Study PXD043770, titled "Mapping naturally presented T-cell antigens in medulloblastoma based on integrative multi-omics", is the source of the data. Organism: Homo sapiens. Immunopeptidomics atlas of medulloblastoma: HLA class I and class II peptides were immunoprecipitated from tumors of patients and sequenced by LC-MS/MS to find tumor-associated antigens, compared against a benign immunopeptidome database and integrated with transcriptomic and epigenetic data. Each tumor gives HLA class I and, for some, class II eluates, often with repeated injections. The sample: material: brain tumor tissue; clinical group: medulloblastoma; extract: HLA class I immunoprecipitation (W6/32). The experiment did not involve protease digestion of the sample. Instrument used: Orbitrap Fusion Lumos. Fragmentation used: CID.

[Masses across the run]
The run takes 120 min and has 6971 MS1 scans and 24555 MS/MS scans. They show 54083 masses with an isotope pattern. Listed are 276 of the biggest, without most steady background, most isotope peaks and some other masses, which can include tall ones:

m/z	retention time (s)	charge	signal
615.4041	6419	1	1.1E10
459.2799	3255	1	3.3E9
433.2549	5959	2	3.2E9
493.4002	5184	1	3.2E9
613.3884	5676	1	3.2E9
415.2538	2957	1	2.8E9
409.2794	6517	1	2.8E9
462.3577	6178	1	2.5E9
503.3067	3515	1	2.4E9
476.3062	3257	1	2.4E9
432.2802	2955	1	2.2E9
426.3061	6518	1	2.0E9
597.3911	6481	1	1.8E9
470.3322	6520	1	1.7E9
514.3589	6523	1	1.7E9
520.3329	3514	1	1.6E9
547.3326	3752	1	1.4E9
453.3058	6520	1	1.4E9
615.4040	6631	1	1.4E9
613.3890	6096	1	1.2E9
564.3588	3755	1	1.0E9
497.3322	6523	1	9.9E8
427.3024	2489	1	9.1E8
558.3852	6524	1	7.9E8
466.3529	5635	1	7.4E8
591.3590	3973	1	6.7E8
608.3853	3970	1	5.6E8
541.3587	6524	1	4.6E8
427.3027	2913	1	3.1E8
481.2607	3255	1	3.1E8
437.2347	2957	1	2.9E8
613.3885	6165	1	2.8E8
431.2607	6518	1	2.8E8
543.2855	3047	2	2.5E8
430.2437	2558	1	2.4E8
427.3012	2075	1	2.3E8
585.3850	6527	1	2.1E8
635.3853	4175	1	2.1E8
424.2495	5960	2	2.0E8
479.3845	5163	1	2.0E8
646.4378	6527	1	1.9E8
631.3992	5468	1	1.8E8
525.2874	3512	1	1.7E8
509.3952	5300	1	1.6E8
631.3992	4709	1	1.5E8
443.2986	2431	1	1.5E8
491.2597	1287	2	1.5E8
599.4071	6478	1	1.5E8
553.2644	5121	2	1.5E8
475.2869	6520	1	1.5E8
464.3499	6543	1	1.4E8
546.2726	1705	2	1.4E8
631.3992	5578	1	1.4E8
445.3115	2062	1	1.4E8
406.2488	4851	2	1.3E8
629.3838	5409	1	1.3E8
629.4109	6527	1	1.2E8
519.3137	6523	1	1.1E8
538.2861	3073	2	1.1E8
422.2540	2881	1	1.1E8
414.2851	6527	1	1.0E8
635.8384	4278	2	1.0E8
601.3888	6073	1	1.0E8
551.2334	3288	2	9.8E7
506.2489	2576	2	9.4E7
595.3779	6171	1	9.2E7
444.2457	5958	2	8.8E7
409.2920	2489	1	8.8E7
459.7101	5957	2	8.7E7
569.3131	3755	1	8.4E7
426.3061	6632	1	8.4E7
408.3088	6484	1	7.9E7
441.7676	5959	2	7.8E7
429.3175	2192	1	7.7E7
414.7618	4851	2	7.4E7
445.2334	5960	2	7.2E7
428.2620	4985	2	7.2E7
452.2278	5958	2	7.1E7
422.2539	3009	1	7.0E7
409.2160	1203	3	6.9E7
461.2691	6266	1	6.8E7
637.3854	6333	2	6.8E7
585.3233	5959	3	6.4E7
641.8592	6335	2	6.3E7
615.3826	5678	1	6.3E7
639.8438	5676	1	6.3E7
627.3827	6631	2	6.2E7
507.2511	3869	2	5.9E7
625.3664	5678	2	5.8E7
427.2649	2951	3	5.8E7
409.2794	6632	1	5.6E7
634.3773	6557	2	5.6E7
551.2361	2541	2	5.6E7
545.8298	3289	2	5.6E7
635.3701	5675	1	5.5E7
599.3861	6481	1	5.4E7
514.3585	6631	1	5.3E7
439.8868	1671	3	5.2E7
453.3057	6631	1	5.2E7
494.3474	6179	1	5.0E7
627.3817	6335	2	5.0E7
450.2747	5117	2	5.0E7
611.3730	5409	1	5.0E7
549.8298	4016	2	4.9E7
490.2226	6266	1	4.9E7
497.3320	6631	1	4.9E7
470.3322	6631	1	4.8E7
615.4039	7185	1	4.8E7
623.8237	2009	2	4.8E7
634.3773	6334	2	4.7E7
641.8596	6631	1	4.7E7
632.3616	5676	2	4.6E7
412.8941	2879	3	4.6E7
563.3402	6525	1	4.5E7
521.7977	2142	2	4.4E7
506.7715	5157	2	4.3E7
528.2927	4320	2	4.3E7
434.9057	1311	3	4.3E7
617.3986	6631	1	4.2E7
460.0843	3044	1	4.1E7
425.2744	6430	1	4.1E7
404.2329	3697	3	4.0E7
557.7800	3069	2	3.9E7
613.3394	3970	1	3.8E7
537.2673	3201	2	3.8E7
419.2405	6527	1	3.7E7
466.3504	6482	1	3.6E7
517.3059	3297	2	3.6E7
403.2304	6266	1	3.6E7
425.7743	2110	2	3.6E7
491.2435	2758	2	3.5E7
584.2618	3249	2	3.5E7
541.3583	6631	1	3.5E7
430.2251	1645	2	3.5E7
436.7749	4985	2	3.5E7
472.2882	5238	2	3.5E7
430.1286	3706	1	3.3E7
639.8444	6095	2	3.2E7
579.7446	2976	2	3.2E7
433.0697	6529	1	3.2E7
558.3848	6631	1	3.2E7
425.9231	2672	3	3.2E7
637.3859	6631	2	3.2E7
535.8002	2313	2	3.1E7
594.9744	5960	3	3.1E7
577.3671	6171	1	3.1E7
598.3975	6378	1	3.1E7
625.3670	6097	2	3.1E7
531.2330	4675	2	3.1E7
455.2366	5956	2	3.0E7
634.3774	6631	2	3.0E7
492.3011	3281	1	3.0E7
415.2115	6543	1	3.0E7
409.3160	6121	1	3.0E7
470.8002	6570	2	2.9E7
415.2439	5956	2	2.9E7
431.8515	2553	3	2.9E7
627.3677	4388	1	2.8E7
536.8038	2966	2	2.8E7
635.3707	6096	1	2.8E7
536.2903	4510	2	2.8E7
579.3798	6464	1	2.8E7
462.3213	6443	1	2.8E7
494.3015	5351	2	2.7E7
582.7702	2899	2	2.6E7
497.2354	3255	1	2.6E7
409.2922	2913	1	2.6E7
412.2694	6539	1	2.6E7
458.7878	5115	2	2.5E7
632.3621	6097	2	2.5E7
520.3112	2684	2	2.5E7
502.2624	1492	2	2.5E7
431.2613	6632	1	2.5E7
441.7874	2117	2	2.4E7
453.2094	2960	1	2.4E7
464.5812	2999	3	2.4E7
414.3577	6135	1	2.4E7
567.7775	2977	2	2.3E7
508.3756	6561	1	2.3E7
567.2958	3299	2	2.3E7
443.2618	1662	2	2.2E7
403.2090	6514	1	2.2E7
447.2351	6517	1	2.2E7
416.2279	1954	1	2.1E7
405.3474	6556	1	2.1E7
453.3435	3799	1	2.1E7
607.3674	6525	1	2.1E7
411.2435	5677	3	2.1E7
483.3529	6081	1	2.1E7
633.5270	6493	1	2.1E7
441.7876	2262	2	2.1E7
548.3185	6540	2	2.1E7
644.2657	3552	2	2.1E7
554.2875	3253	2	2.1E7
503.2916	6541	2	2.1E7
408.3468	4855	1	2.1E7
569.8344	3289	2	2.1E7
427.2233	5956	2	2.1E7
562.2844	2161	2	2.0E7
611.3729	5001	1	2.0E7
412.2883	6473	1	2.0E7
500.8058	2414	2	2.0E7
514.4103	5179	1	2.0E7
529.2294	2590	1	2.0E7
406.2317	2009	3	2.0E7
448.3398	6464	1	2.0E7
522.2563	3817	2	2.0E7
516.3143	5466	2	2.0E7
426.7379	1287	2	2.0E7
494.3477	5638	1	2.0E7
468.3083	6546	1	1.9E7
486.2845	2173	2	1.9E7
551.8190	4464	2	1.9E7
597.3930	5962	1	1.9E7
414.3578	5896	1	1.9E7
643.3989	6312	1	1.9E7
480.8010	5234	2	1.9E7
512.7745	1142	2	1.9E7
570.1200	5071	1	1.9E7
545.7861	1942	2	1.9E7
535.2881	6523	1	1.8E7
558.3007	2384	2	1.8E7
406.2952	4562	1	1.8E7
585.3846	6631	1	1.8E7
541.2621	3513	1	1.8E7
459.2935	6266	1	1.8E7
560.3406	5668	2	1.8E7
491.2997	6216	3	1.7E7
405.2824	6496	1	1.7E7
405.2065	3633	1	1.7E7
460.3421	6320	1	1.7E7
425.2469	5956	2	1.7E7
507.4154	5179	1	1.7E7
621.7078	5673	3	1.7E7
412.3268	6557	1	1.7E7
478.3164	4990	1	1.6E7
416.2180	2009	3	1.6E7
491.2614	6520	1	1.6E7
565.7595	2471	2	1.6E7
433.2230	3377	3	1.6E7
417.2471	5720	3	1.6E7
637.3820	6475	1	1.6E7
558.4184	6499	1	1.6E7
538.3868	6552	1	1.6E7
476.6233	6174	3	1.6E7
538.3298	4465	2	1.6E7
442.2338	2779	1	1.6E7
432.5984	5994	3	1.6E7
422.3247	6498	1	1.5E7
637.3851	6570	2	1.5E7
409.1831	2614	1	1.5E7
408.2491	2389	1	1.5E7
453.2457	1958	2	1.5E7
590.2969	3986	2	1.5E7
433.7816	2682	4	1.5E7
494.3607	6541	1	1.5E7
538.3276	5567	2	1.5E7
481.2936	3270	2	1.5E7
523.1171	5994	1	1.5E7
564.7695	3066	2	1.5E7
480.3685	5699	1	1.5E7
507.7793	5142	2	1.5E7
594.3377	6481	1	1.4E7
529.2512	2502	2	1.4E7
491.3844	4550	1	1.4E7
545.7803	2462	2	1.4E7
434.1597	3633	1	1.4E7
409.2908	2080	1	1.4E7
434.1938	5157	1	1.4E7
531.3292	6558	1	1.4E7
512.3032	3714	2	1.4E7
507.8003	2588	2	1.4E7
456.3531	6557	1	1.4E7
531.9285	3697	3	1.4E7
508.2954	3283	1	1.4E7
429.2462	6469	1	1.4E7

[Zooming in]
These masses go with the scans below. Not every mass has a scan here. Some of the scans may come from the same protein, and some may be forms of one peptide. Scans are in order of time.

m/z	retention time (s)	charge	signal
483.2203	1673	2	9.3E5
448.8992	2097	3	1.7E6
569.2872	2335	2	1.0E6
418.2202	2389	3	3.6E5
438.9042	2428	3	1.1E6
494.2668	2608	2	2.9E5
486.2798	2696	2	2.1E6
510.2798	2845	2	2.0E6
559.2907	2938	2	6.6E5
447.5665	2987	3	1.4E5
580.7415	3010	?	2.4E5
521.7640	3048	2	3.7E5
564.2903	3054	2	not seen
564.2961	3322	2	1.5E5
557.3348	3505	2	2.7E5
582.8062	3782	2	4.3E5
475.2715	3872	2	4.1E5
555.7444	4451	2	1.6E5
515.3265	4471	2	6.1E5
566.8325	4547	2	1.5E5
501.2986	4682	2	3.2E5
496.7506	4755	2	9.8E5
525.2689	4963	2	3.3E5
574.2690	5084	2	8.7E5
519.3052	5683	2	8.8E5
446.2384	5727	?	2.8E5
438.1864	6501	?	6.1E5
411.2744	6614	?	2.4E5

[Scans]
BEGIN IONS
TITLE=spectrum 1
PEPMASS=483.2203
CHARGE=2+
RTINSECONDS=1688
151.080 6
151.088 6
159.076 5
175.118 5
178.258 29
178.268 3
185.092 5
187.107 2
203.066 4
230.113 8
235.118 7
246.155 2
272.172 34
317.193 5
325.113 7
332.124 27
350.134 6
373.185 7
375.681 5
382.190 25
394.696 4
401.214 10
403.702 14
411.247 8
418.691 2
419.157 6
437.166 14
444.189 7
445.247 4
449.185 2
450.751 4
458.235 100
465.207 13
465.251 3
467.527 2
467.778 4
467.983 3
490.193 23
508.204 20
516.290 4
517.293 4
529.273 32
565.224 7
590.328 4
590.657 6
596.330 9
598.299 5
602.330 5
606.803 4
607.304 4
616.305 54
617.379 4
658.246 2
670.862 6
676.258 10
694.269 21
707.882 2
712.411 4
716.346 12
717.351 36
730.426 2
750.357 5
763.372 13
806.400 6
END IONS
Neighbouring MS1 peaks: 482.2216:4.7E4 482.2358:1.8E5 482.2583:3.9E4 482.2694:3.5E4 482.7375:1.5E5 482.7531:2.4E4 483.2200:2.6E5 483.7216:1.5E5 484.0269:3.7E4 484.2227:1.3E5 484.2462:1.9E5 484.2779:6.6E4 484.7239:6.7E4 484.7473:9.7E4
Annotation: 458.235: y4 | 616.305: y6 | 272.172: y2 | 529.273: y5 | 332.124: b3-18 | 382.190: y7^2 | 490.193: b5-18 | 694.269: b7 | 508.204: b5 | 437.166: b4 | 763.372: y7 | 401.214: y3 | 676.258: b7-18 | 565.224: b6 | 373.185: y7-18^2 | 419.157: b4-18 | 350.134: b3 | 598.299: y6-18 | 175.118: y1 | 159.076: int. SA | 203.066: b2
Candidate sequences: {"DSFSAGEPR": "99%"}

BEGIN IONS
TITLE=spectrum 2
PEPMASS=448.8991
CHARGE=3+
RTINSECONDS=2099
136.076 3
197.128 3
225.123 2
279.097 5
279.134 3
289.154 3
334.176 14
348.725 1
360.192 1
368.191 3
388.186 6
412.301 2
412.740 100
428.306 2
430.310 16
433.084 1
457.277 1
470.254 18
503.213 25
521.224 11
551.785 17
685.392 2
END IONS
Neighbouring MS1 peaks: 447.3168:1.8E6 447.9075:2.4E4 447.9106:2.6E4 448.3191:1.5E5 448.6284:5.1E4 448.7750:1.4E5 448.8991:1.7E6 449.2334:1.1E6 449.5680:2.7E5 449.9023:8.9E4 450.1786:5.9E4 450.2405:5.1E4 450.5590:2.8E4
Annotation: 412.740: y7^2 | 503.213: b4-18 | 470.254: y8^2 | 551.785: y9^2 | 521.224: b4 | 388.186: b3-18 | 279.097: int. YD | 197.128: int. PV | 136.076: imm Y | 368.191: y9^3 | 225.123: b2-18 | 457.277: y4
Candidate sequences: {"EIYDPRNPVNK": "90%"}

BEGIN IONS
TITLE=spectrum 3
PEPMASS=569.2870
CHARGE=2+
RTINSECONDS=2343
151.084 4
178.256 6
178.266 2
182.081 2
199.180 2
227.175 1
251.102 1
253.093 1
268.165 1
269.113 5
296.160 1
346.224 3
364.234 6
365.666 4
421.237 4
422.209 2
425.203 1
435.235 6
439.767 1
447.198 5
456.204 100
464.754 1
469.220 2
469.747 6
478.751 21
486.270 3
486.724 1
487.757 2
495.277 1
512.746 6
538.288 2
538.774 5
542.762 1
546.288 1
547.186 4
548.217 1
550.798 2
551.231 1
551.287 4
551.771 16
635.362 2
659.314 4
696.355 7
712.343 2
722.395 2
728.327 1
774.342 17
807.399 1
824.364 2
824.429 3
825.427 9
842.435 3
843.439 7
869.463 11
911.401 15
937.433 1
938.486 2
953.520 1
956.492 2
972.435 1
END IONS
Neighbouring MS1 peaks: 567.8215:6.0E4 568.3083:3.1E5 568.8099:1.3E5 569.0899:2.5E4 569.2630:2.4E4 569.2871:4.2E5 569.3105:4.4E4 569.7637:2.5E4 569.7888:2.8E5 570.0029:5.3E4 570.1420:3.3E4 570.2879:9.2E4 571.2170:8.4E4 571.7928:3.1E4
Annotation: 456.204: y7^2 | 478.751: b8^2 | 774.342: y6 | 911.401: y7 | 869.463: b7 | 469.747: b8-18^2 | 512.746: y8^2 | 435.235: b7^2 | 364.234: b3 | 269.113: y2 | 447.198: y7-18^2 | 659.314: y5 | 346.224: b3-18 | 199.180: a2 | 635.362: b5 | 938.486: b8-18 | 722.395: b6 | 182.081: y1 | 956.492: b8 | 253.093: int. HD | 251.102: y2-18 | 227.175: b2
Candidate sequences: {"LLHDRSFSY": "99%"}

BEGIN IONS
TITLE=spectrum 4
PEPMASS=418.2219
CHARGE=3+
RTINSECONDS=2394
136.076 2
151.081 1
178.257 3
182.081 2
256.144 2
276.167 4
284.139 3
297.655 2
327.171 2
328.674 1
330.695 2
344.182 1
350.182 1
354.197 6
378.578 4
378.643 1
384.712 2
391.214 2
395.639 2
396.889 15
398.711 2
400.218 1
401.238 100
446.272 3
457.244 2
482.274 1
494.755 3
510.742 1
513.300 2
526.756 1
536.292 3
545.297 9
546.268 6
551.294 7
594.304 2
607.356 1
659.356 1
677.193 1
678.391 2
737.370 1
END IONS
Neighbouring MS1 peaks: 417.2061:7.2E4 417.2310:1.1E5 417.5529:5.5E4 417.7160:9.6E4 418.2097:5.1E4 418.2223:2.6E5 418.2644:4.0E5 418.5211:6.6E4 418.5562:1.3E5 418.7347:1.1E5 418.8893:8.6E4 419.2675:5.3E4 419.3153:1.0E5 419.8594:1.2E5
Annotation: 396.889: p-64^3 | 354.197: y5^2 | 546.268: b4 | 536.292: b8^2 | 136.076: imm Y | 457.244: y3 | 594.304: y4 | 398.711: b6^2 | 297.655: y4^2 | 182.081: y1 | 482.274: b4-64 | 659.356: b5
Candidate sequences: {"RLM(+15.99)ELHFKY": "90%"}

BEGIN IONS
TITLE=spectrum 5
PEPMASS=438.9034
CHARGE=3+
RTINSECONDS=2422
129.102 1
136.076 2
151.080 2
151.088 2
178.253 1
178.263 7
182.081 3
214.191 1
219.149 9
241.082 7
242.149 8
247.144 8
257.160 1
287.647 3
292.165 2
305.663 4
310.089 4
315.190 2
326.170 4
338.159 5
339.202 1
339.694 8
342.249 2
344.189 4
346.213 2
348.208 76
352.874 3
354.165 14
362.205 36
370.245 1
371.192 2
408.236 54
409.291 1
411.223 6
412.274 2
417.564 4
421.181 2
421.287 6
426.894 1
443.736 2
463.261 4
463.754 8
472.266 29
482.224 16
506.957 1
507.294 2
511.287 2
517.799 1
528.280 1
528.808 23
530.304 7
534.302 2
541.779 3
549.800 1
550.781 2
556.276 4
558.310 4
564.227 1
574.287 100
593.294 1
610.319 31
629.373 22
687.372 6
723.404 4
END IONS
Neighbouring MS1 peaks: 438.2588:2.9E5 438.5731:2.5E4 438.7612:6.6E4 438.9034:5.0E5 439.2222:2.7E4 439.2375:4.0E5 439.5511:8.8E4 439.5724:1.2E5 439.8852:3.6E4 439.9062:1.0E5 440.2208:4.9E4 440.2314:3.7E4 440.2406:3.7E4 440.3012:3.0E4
Annotation: 574.287: y4 | 408.236: y6^2 | 362.205: b6-18^2 | 610.319: b5-18 | 472.266: y7^2 | 528.808: y8^2 | 482.224: b4-18 | 354.165: b3-18 | 463.754: y7-17^2 | 242.149: int. LQ | 241.082: b2-18 | 411.223: y3 | 687.372: y5 | 305.663: b5-18^2 | 558.310: b9-18^2 | 723.404: b6-18 | 556.276: y4-18 | 344.189: y5^2 | 463.261: y7-18^2 | 182.081: y1 | 287.647: y4^2 | 352.874: y8^3 | 136.076: imm Y | 443.736: b7-18^2 | 371.192: int. ELQ | 292.165: int. YK | 370.245: int. LQK | 257.160: int. QK
Candidate sequences: {"EELQKIYKTY": "99%"}

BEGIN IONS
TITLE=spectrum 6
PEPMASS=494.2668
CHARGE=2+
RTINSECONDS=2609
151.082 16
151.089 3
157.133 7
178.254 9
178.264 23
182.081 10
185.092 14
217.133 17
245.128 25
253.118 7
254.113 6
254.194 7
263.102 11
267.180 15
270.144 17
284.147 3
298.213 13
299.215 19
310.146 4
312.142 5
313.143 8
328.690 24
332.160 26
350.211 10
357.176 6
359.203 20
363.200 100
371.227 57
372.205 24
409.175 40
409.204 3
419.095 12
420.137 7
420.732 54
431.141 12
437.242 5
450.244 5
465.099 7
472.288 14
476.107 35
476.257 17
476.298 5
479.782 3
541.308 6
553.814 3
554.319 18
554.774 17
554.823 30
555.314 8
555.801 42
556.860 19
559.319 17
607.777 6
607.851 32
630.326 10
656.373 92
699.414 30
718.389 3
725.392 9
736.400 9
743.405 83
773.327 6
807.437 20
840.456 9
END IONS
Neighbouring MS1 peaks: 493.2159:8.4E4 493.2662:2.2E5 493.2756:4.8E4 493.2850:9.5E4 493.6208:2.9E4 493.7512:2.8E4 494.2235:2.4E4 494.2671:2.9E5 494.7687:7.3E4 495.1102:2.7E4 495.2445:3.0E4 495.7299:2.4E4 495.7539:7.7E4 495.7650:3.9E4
Annotation: 363.200: y7-18^2 | 656.373: y6 | 743.405: y7 | 420.732: y8^2 | 332.160: b3 | 245.128: b2 | 372.205: y7^2 | 328.690: y6^2 | 359.203: y3 | 559.319: y5 | 217.133: a2 | 185.092: int. PS | 472.288: y4 | 725.392: y7-18 | 840.456: y8 | 541.308: y5-18
Candidate sequences: {"FPSPSISPR": "99%"}

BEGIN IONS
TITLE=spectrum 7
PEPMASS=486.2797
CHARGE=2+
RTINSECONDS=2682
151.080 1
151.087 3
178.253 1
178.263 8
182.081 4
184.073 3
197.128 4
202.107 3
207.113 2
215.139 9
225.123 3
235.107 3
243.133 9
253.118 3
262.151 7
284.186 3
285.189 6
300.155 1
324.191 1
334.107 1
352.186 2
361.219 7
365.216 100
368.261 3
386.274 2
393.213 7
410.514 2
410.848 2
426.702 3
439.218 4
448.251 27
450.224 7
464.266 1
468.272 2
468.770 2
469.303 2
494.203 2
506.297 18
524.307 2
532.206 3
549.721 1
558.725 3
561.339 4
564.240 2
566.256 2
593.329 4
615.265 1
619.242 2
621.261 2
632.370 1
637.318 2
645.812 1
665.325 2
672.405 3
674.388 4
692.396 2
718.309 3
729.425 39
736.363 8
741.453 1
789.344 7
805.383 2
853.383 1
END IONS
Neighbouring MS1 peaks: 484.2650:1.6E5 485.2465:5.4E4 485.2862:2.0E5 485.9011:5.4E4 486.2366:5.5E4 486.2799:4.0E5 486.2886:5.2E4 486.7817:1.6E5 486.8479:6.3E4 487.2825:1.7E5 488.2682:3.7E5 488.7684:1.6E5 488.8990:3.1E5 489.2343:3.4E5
Annotation: 365.216: y7^2 | 729.425: y7 | 448.251: y4 | 506.297: b5-18 | 215.139: a2 | 243.133: b2 | 262.151: y2 | 393.213: b4-18 | 361.219: y3 | 593.329: b6-18 | 561.339: y5 | 225.123: b2-18 | 524.307: b5 | 692.396: b7-18 | 632.370: y6
Candidate sequences: {"EIPALSVSR": "99%"}

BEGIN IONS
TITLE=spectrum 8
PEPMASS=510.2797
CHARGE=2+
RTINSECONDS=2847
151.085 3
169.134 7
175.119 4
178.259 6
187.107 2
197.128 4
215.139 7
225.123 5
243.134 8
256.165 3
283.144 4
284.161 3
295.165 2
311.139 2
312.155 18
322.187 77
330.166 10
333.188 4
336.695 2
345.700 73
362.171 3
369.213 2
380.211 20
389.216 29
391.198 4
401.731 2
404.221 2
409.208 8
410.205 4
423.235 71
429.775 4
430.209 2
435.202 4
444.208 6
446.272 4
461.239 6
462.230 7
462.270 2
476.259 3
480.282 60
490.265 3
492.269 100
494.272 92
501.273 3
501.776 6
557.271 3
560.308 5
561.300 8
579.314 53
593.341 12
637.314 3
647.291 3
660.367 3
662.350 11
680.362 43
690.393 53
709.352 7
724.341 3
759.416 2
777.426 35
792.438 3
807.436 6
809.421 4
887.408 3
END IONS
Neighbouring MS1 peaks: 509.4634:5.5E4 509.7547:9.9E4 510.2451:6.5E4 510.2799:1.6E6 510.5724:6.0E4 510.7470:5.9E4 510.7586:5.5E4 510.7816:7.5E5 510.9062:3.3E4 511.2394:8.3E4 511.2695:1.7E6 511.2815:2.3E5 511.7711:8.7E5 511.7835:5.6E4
Annotation: 494.272: y4 | 322.187: y2 | 345.700: y6^2 | 423.235: y3 | 579.314: b6-18 | 690.393: y6 | 680.362: b7-18 | 777.426: y7 | 389.216: y7^2 | 380.211: y7-18^2 | 312.155: b3-18 | 593.341: y5 | 330.166: b3 | 409.208: b4-18 | 243.134: b2 | 215.139: a2 | 169.134: int. PV-28 | 225.123: b2-18 | 175.119: y1 | 197.128: int. PV | 476.259: y4-18 | 284.161: int. SPV | 501.273: p-18^2 | 336.695: y6-18^2 | 759.416: y7-18 | 369.213: int. PVAT
Candidate sequences: {"ELSPVATFR": "99%"}

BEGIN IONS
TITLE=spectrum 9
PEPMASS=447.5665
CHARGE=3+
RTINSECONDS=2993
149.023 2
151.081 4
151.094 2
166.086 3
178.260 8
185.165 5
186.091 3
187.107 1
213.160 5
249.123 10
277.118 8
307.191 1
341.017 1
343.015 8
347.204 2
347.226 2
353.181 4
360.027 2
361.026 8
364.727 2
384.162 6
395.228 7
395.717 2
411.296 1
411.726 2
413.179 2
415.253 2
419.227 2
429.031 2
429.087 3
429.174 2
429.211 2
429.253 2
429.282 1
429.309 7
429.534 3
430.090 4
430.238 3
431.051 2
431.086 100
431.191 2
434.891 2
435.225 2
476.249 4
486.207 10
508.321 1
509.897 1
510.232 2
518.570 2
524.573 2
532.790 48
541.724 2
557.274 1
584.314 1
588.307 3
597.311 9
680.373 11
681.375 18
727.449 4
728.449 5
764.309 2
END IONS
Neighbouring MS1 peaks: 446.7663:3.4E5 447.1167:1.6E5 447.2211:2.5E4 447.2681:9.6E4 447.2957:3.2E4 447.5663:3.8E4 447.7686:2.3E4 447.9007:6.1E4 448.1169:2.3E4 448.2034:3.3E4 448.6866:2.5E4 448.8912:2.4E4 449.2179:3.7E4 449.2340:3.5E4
Annotation: 532.790: y8^2 | 249.123: a2 | 597.311: y9^2 | 277.118: b2 | 476.249: y7^2 | 588.307: y9-18^2 | 347.204: y5^2 | 411.726: y6^2
Candidate sequences: {"FEIEELNRKY": "99%"}

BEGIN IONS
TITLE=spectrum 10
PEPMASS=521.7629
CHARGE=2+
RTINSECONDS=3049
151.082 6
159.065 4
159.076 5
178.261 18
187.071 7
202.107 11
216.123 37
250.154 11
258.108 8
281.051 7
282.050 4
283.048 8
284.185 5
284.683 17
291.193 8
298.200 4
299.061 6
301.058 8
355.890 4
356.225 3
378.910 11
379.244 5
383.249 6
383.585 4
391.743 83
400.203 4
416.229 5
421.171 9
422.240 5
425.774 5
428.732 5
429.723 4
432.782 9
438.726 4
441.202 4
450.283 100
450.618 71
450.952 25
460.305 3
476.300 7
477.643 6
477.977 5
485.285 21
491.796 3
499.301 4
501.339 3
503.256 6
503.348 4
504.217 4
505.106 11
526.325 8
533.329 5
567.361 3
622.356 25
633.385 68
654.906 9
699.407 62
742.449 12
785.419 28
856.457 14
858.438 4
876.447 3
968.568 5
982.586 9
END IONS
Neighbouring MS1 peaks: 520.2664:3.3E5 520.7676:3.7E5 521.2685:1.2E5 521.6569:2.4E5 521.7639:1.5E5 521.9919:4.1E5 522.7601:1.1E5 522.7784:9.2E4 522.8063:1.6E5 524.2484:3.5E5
Annotation: 785.419: y6 | 622.356: y5 | 856.457: y7 | 421.171: b4 | 258.108: b3 | 187.071: b2 | 422.240: y3 | 159.076: a2 | 428.732: y7^2
Candidate sequences: {"DAAYSIFQK": "90%"}

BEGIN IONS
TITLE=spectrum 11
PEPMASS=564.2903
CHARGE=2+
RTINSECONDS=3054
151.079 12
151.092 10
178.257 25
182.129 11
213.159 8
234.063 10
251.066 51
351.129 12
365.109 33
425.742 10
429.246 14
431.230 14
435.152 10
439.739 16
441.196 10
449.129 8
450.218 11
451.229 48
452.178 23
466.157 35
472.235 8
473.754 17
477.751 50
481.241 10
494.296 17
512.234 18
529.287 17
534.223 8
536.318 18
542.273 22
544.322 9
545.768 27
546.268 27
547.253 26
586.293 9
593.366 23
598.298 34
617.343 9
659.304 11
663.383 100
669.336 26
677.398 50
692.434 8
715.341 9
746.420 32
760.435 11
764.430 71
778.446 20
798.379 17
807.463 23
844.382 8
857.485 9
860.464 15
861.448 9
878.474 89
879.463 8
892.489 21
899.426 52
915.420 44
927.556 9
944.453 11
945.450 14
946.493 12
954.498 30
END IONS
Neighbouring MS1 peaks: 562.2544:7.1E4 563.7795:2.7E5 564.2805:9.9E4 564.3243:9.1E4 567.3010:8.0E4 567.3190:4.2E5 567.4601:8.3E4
Annotation: 915.420: y7 | 542.273: b5 | 473.754: b8^2 | 946.493: b8 | 715.341: y5 | 586.293: y4 | 844.382: y6 | 213.159: b2
Candidate sequences: {"VLAEETFRY": "90%"}

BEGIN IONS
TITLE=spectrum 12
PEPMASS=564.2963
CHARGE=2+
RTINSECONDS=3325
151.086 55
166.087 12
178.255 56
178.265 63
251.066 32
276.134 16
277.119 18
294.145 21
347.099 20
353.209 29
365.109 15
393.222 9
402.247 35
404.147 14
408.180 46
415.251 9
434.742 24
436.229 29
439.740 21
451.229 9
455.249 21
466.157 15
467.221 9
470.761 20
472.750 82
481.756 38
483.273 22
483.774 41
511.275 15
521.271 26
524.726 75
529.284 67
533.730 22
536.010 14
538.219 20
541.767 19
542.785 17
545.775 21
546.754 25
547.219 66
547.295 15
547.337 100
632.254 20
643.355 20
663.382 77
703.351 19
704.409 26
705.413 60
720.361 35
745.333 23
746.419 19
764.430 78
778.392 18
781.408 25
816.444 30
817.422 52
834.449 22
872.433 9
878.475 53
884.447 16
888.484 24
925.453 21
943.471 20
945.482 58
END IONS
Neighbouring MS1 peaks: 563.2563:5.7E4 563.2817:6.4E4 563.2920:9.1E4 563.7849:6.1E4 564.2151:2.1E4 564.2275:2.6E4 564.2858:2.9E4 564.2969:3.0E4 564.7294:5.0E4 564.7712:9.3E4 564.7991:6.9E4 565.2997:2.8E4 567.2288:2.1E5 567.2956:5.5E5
Annotation: 472.750: b9-18^2 | 945.482: b9-17 | 817.422: b8-17 | 481.756: b9^2 | 834.449: b8 | 294.145: y2 | 643.355: y5 | 703.351: b7-18 | 277.119: y2-17 | 276.134: y2-18 | 166.087: y1 | 467.221: b5-18
Candidate sequences: {"QEGAVHVLQF": "90%"}

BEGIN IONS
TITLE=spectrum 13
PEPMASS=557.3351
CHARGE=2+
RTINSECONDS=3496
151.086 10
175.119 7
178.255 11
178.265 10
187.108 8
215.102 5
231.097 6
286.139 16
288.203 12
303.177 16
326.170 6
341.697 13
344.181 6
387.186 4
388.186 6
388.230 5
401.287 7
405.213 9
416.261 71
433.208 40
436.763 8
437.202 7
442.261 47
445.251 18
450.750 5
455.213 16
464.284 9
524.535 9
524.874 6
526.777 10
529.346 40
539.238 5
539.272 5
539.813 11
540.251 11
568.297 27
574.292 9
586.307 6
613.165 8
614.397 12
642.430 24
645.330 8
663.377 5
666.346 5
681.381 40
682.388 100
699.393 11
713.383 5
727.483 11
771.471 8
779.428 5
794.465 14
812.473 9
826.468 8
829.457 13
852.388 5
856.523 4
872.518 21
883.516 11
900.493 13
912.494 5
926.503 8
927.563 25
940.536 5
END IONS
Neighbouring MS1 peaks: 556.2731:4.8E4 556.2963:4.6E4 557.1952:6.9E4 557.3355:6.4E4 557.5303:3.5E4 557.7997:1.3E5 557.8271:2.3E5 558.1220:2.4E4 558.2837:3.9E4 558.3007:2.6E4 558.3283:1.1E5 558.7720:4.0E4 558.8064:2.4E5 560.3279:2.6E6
Annotation: 927.563: y8 | 288.203: y2 | 614.397: y5 | 727.483: y6 | 464.284: y8^2 | 187.108: b2 | 826.468: b8 | 175.119: y1 | 401.287: y3 | 713.383: b7 | 856.523: y7 | 387.186: b4
Candidate sequences: {"SVAEINVLIR": "90%"}
Probably co-isolated: EITELILQR [z=2] - 303.177: y2 | 344.181: b3 | 416.261: y3 | 529.346: y4 | 586.307: b5 | 642.430: y5 | 699.393: b6 | 771.471: y6 | 812.473: b7 | 872.518: y7 | 940.536: b8

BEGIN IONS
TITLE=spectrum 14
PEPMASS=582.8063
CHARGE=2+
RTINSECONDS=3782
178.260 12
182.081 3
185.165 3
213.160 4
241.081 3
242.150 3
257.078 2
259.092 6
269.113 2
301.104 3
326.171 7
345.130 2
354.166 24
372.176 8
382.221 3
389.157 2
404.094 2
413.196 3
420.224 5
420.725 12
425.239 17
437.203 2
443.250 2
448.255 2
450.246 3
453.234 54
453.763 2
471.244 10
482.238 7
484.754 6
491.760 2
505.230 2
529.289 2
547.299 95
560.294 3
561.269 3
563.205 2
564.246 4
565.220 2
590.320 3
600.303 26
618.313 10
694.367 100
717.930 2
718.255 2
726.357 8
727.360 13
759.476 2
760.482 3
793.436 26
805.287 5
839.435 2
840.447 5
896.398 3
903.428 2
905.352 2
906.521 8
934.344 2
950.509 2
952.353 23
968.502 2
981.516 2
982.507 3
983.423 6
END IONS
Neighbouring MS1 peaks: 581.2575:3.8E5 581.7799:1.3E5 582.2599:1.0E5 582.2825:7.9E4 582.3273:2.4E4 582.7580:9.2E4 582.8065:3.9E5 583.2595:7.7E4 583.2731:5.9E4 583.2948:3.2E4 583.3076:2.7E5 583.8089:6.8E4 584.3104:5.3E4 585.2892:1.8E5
Annotation: 694.367: y5 | 547.299: y4 | 453.234: b4-18 | 600.303: b5-18 | 793.436: y6 | 354.166: b3-18 | 618.313: b5 | 471.244: b4 | 906.521: y7 | 372.176: b3 | 259.092: b2 | 213.160: int. IV | 450.246: y3 | 241.081: b2-18 | 982.507: b8-17 | 382.221: int. PRQ | 185.165: int. IV-28 | 590.320: a5 | 453.763: y7^2 | 981.516: b8-18 | 443.250: a4 | 529.289: y4-18
Candidate sequences: {"EEIVFPRQF": "99%"}

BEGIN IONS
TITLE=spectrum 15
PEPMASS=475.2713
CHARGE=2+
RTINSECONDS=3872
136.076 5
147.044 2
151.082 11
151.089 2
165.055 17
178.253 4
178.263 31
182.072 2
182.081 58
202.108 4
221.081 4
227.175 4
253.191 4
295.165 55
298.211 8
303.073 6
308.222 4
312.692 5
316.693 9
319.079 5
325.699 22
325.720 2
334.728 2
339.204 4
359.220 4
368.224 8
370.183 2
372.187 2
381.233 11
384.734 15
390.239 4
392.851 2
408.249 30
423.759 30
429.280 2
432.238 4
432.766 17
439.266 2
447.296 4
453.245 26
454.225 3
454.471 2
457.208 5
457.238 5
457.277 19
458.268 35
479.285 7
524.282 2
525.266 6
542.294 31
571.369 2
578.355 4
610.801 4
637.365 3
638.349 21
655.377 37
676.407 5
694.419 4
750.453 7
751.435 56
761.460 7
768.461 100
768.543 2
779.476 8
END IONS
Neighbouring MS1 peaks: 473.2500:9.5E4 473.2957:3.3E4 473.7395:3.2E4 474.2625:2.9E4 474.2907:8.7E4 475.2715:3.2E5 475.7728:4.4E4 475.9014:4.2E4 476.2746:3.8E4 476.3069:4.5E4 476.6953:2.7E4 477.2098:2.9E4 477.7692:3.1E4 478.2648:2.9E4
Annotation: 768.461: b8 | 182.081: y1 | 751.435: b8-17 | 295.165: y2 | 655.377: b7 | 542.294: b6 | 408.249: y3 | 453.245: b5-18 | 638.349: b7-17 | 298.211: int. ALL | 750.453: b8-18 | 479.285: y4 | 525.266: b6-17 | 136.076: imm Y | 578.355: y5 | 390.239: y3-18 | 227.175: int. LL | 637.365: b7-18 | 454.225: b5-17 | 372.187: b4 | 524.282: b6-18
Candidate sequences: {"VANSVALLY": "99%"}

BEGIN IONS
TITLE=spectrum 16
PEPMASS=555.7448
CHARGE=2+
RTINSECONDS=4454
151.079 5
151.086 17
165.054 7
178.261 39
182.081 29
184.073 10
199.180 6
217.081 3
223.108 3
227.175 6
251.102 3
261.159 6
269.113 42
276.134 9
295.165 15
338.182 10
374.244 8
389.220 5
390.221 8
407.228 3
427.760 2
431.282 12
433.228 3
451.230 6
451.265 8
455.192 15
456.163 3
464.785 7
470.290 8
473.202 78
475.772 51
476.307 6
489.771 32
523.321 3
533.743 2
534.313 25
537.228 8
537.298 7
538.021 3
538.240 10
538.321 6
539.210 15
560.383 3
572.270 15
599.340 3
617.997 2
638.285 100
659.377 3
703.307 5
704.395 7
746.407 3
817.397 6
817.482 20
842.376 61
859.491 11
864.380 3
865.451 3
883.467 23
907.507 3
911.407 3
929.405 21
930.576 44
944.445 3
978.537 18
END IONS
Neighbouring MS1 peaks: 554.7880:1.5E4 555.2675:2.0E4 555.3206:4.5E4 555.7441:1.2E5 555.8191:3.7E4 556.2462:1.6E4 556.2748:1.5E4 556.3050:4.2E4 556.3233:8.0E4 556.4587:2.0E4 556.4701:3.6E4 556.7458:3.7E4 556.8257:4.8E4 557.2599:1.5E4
Annotation: 638.285: b5 | 473.202: y4 | 842.376: b7 | 269.113: y2 | 182.081: y1 | 929.405: b8 | 572.270: y5 | 455.192: y4-18 | 251.102: y2-18
Candidate sequences: {"YM(+15.99)DLVGFSY": "99%"}

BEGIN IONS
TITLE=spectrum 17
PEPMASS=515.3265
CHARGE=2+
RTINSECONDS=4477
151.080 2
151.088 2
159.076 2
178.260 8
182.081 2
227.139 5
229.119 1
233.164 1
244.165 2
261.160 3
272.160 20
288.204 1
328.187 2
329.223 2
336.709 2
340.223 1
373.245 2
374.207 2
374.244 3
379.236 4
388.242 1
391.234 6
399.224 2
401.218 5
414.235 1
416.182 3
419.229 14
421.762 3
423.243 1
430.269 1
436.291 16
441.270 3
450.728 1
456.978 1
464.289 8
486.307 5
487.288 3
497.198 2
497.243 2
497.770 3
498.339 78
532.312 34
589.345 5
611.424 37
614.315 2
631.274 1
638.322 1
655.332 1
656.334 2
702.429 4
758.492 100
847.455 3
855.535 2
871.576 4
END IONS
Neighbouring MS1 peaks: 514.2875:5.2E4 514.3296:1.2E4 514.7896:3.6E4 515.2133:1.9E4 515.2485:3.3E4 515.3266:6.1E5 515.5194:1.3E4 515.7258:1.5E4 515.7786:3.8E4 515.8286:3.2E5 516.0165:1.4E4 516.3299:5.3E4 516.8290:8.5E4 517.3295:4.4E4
Annotation: 758.492: y6 | 498.339: y4 | 611.424: y5 | 532.312: b5 | 272.160: b3 | 436.291: y7^2 | 419.229: b4 | 391.234: a4 | 401.218: b4-18 | 871.576: y7 | 374.244: int. IFL | 261.160: int. IF | 855.535: b8 | 244.165: a3 | 159.076: b2 | 288.204: y2 | 233.164: int. IF-28
Candidate sequences: {"TGIFLPILR": "99%"}

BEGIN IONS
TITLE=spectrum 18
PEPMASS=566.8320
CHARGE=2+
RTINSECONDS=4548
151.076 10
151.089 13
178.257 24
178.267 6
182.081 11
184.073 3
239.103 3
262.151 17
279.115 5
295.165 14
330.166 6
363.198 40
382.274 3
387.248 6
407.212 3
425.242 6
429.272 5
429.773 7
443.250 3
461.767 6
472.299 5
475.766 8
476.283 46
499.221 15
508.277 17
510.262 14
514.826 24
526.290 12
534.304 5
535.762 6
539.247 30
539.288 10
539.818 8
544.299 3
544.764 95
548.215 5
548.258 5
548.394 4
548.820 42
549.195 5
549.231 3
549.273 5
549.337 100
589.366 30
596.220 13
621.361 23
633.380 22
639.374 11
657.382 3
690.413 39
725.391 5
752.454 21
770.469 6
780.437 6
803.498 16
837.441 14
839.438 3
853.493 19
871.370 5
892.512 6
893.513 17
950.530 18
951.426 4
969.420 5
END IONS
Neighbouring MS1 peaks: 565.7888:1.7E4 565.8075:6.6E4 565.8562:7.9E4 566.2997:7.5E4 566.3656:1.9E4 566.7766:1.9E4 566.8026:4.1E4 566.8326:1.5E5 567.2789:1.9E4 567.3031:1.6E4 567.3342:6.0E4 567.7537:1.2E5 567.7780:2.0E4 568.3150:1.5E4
Annotation: 476.283: y4 | 363.198: y3 | 690.413: y6 | 589.366: y5 | 752.454: b7-18 | 262.151: y2 | 803.498: y7 | 526.290: b5-18 | 639.374: b6-18 | 425.242: b4-18 | 770.469: b7 | 330.166: b3 | 429.272: int. TLLT | 443.250: b4 | 544.299: b5 | 657.382: b6
Candidate sequences: {"ESILTLLTSR": "99%"}

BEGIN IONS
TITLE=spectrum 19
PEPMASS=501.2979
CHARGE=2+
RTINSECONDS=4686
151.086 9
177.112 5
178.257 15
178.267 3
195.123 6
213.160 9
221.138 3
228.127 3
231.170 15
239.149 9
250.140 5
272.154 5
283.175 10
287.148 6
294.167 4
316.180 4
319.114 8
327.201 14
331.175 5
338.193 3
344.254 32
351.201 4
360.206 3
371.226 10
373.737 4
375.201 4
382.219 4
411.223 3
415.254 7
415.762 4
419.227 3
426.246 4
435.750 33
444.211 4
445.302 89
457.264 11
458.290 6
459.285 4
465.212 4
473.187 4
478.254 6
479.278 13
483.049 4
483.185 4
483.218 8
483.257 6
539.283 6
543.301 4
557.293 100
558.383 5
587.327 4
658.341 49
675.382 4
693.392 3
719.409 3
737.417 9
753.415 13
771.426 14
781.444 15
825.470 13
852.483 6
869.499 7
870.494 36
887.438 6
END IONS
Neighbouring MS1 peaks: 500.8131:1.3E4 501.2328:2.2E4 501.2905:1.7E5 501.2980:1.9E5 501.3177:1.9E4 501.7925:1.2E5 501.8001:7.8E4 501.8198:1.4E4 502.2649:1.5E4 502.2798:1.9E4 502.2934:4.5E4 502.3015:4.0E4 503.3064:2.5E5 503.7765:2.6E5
Annotation: 557.293: b5 | 445.302: y4 | 658.341: b6 | 870.494: b8 | 344.254: y3 | 231.170: y2 | 771.426: b7 | 753.415: b7-18 | 457.264: int. ELTI | 213.160: y2-18 | 852.483: b8-18 | 539.283: b5-18 | 558.383: y5 | 444.211: b4
Candidate sequences: {"SVQELTIVL": "99%"}

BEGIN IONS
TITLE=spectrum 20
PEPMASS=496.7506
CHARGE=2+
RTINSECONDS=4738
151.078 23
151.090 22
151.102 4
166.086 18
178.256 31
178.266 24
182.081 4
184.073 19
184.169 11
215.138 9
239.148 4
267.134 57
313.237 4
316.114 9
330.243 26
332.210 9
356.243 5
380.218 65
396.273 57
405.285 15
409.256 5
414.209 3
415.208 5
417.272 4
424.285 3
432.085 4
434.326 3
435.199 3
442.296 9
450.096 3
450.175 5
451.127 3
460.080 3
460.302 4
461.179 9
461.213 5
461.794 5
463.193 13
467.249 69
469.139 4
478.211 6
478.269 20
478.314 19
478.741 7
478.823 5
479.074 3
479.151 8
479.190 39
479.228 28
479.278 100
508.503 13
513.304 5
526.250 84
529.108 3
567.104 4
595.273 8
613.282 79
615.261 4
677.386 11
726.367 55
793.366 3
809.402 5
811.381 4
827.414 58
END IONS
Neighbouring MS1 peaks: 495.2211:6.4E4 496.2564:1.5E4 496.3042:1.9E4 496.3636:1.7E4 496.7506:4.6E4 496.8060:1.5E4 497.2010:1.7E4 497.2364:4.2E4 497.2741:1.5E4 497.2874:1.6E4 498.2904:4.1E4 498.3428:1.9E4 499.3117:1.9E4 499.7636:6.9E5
Annotation: 526.250: b5 | 613.282: b6 | 467.249: y4 | 380.218: y3 | 827.414: b8 | 267.134: y2 | 726.367: b7 | 166.086: y1 | 677.386: y6 | 316.114: b3 | 215.138: int. IT | 595.273: b6-18 | 809.402: b8-18
Candidate sequences: {"AEDPLSITF": "99%"}

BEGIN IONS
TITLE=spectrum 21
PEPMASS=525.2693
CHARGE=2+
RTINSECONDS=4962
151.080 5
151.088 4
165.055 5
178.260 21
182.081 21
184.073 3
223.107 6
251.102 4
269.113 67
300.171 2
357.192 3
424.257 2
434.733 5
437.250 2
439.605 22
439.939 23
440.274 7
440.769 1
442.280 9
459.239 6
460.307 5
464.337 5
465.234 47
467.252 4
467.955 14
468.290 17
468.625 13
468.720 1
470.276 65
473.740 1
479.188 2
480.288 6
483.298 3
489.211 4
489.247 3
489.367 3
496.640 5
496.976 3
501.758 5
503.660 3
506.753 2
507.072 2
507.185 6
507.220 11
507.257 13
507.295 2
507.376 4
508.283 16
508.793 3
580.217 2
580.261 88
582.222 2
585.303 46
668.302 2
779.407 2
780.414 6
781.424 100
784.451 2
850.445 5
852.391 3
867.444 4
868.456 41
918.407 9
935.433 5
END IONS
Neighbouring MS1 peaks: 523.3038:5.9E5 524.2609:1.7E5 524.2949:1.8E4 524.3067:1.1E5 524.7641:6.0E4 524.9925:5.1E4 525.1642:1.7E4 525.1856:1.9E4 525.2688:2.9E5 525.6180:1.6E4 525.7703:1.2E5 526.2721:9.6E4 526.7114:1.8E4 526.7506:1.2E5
Annotation: 781.424: b7 | 580.261: y5 | 269.113: y2 | 470.276: b4 | 465.234: y4 | 585.303: b5 | 868.456: b8 | 182.081: y1 | 442.280: a4 | 850.445: b8-18 | 251.102: y2-18 | 357.192: b3 | 300.171: b2
Candidate sequences: {"LWGIDPVSY": "99%"}

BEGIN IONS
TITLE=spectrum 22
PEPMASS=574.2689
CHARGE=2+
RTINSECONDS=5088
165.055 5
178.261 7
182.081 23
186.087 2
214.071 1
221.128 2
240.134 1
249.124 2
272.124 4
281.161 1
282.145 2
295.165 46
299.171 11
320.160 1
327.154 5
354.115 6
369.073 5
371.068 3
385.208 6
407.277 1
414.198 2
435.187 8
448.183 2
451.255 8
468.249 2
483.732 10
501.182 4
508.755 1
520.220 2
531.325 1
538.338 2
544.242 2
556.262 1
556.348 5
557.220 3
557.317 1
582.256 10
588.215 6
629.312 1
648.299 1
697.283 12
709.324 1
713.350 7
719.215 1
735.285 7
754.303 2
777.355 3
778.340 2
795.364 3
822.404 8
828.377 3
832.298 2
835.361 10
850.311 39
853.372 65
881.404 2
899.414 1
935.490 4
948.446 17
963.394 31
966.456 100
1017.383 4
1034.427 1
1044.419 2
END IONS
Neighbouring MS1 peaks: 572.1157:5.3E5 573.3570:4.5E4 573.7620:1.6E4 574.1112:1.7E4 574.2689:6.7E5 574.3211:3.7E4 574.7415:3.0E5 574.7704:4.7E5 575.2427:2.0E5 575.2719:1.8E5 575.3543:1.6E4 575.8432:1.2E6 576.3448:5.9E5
Annotation: 966.456: b9 | 853.372: b8 | 295.165: y2 | 182.081: y1 | 948.446: b9-18 | 697.283: b6 | 835.361: b8-18 | 582.256: b5 | 451.255: y4 | 435.187: b4 | 713.350: y6 | 385.208: int. DGVL | 272.124: int. DGV | 828.377: y7 | 249.124: b2 | 221.128: a2 | 754.303: b7 | 881.404: y8-18 | 899.414: y8 | 320.160: b3
Candidate sequences: {"TFADFDGVLY": "99%"}

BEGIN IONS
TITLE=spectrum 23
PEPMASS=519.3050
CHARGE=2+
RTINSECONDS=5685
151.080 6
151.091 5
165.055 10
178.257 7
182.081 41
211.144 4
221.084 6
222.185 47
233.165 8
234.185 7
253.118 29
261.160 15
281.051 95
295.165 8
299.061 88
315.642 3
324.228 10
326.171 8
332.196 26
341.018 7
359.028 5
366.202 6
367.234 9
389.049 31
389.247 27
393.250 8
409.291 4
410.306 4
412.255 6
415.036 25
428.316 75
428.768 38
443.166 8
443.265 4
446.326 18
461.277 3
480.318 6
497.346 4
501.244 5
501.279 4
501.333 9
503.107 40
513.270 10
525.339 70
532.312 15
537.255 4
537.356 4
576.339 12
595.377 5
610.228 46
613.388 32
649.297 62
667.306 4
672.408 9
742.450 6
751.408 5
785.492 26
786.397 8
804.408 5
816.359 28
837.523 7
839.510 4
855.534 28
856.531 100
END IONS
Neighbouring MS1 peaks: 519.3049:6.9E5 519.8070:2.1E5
Annotation: 856.531: b8 | 525.339: b5 | 182.081: y1 | 253.118: y2 | 332.196: int. FLA | 785.492: b7 | 513.270: y4 | 672.408: b6 | 366.202: y3 | 412.255: b4 | 839.510: b8-17 | 497.346: a5
Candidate sequences: {"QLIGIFLAY": "50%", "LFLALNIAY": "45%"}
More than one peptide fits the precursor and some of the fragments.
Probably co-isolated: LFSIAPLIY [z=2] - 261.160: b2 | 295.165: y2 | 461.277: b4 | 532.312: b5 | 576.339: y5 | 742.450: b7 | 855.534: b8

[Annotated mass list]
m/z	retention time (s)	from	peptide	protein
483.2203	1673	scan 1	DSFSAGEPR	NAA38
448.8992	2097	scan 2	EIYDPRNPVNK	CWC27
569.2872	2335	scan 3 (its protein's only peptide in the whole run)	LLHDRSFSY	TUBGCP2 (rests on one peptide)
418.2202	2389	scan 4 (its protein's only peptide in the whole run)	RLM(+15.99)ELHFKY	CTNNBL1 (rests on one peptide)
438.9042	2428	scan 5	EELQKIYKTY	SNX14
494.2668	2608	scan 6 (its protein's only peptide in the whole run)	FPSPSISPR	MTUS1 (rests on one peptide)
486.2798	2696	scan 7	EIPALSVSR	PSMC4
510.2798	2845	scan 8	ELSPVATFR	HSD11B2
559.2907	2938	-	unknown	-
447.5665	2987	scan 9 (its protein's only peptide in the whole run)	FEIEELNRKY	LAMC1 (rests on one peptide)
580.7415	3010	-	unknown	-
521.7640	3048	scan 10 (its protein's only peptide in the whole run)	DAAYSIFQK	HSDL2 (rests on one peptide)
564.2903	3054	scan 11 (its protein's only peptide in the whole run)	VLAEETFRY	TRAK2 (rests on one peptide)
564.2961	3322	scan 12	QEGAVHVLQF	SNX14
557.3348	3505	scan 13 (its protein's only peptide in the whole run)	SVAEINVLIR	ZBTB12 (rests on one peptide)
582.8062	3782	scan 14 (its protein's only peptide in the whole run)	EEIVFPRQF	CDH2 (rests on one peptide)
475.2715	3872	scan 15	VANSVALLY	URB2
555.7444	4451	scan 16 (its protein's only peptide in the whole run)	YM(+15.99)DLVGFSY	PDGFRB (rests on one peptide)
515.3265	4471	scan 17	TGIFLPILR	MCM7
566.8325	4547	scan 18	ESILTLLTSR	ANXA5
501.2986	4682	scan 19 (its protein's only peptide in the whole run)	SVQELTIVL	RC3H2 (rests on one peptide)
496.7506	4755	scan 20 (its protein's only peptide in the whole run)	AEDPLSITF	PTPRK (rests on one peptide)
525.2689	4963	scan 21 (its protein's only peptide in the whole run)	LWGIDPVSY	OSBPL2 (rests on one peptide)
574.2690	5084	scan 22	TFADFDGVLY	ARPC2
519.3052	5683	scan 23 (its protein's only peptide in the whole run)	QLIGIFLAY (uncertain)	TSPAN6, if the peptide is right (rests on one peptide)
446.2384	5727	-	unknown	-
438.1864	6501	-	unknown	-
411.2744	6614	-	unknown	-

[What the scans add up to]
- Scans 5 and 12: 2 peptides of Sorting nexin-14 (SNX14, Q9Y5W7). These scans cover residues 356-365 and 391-400 of its 946 residues.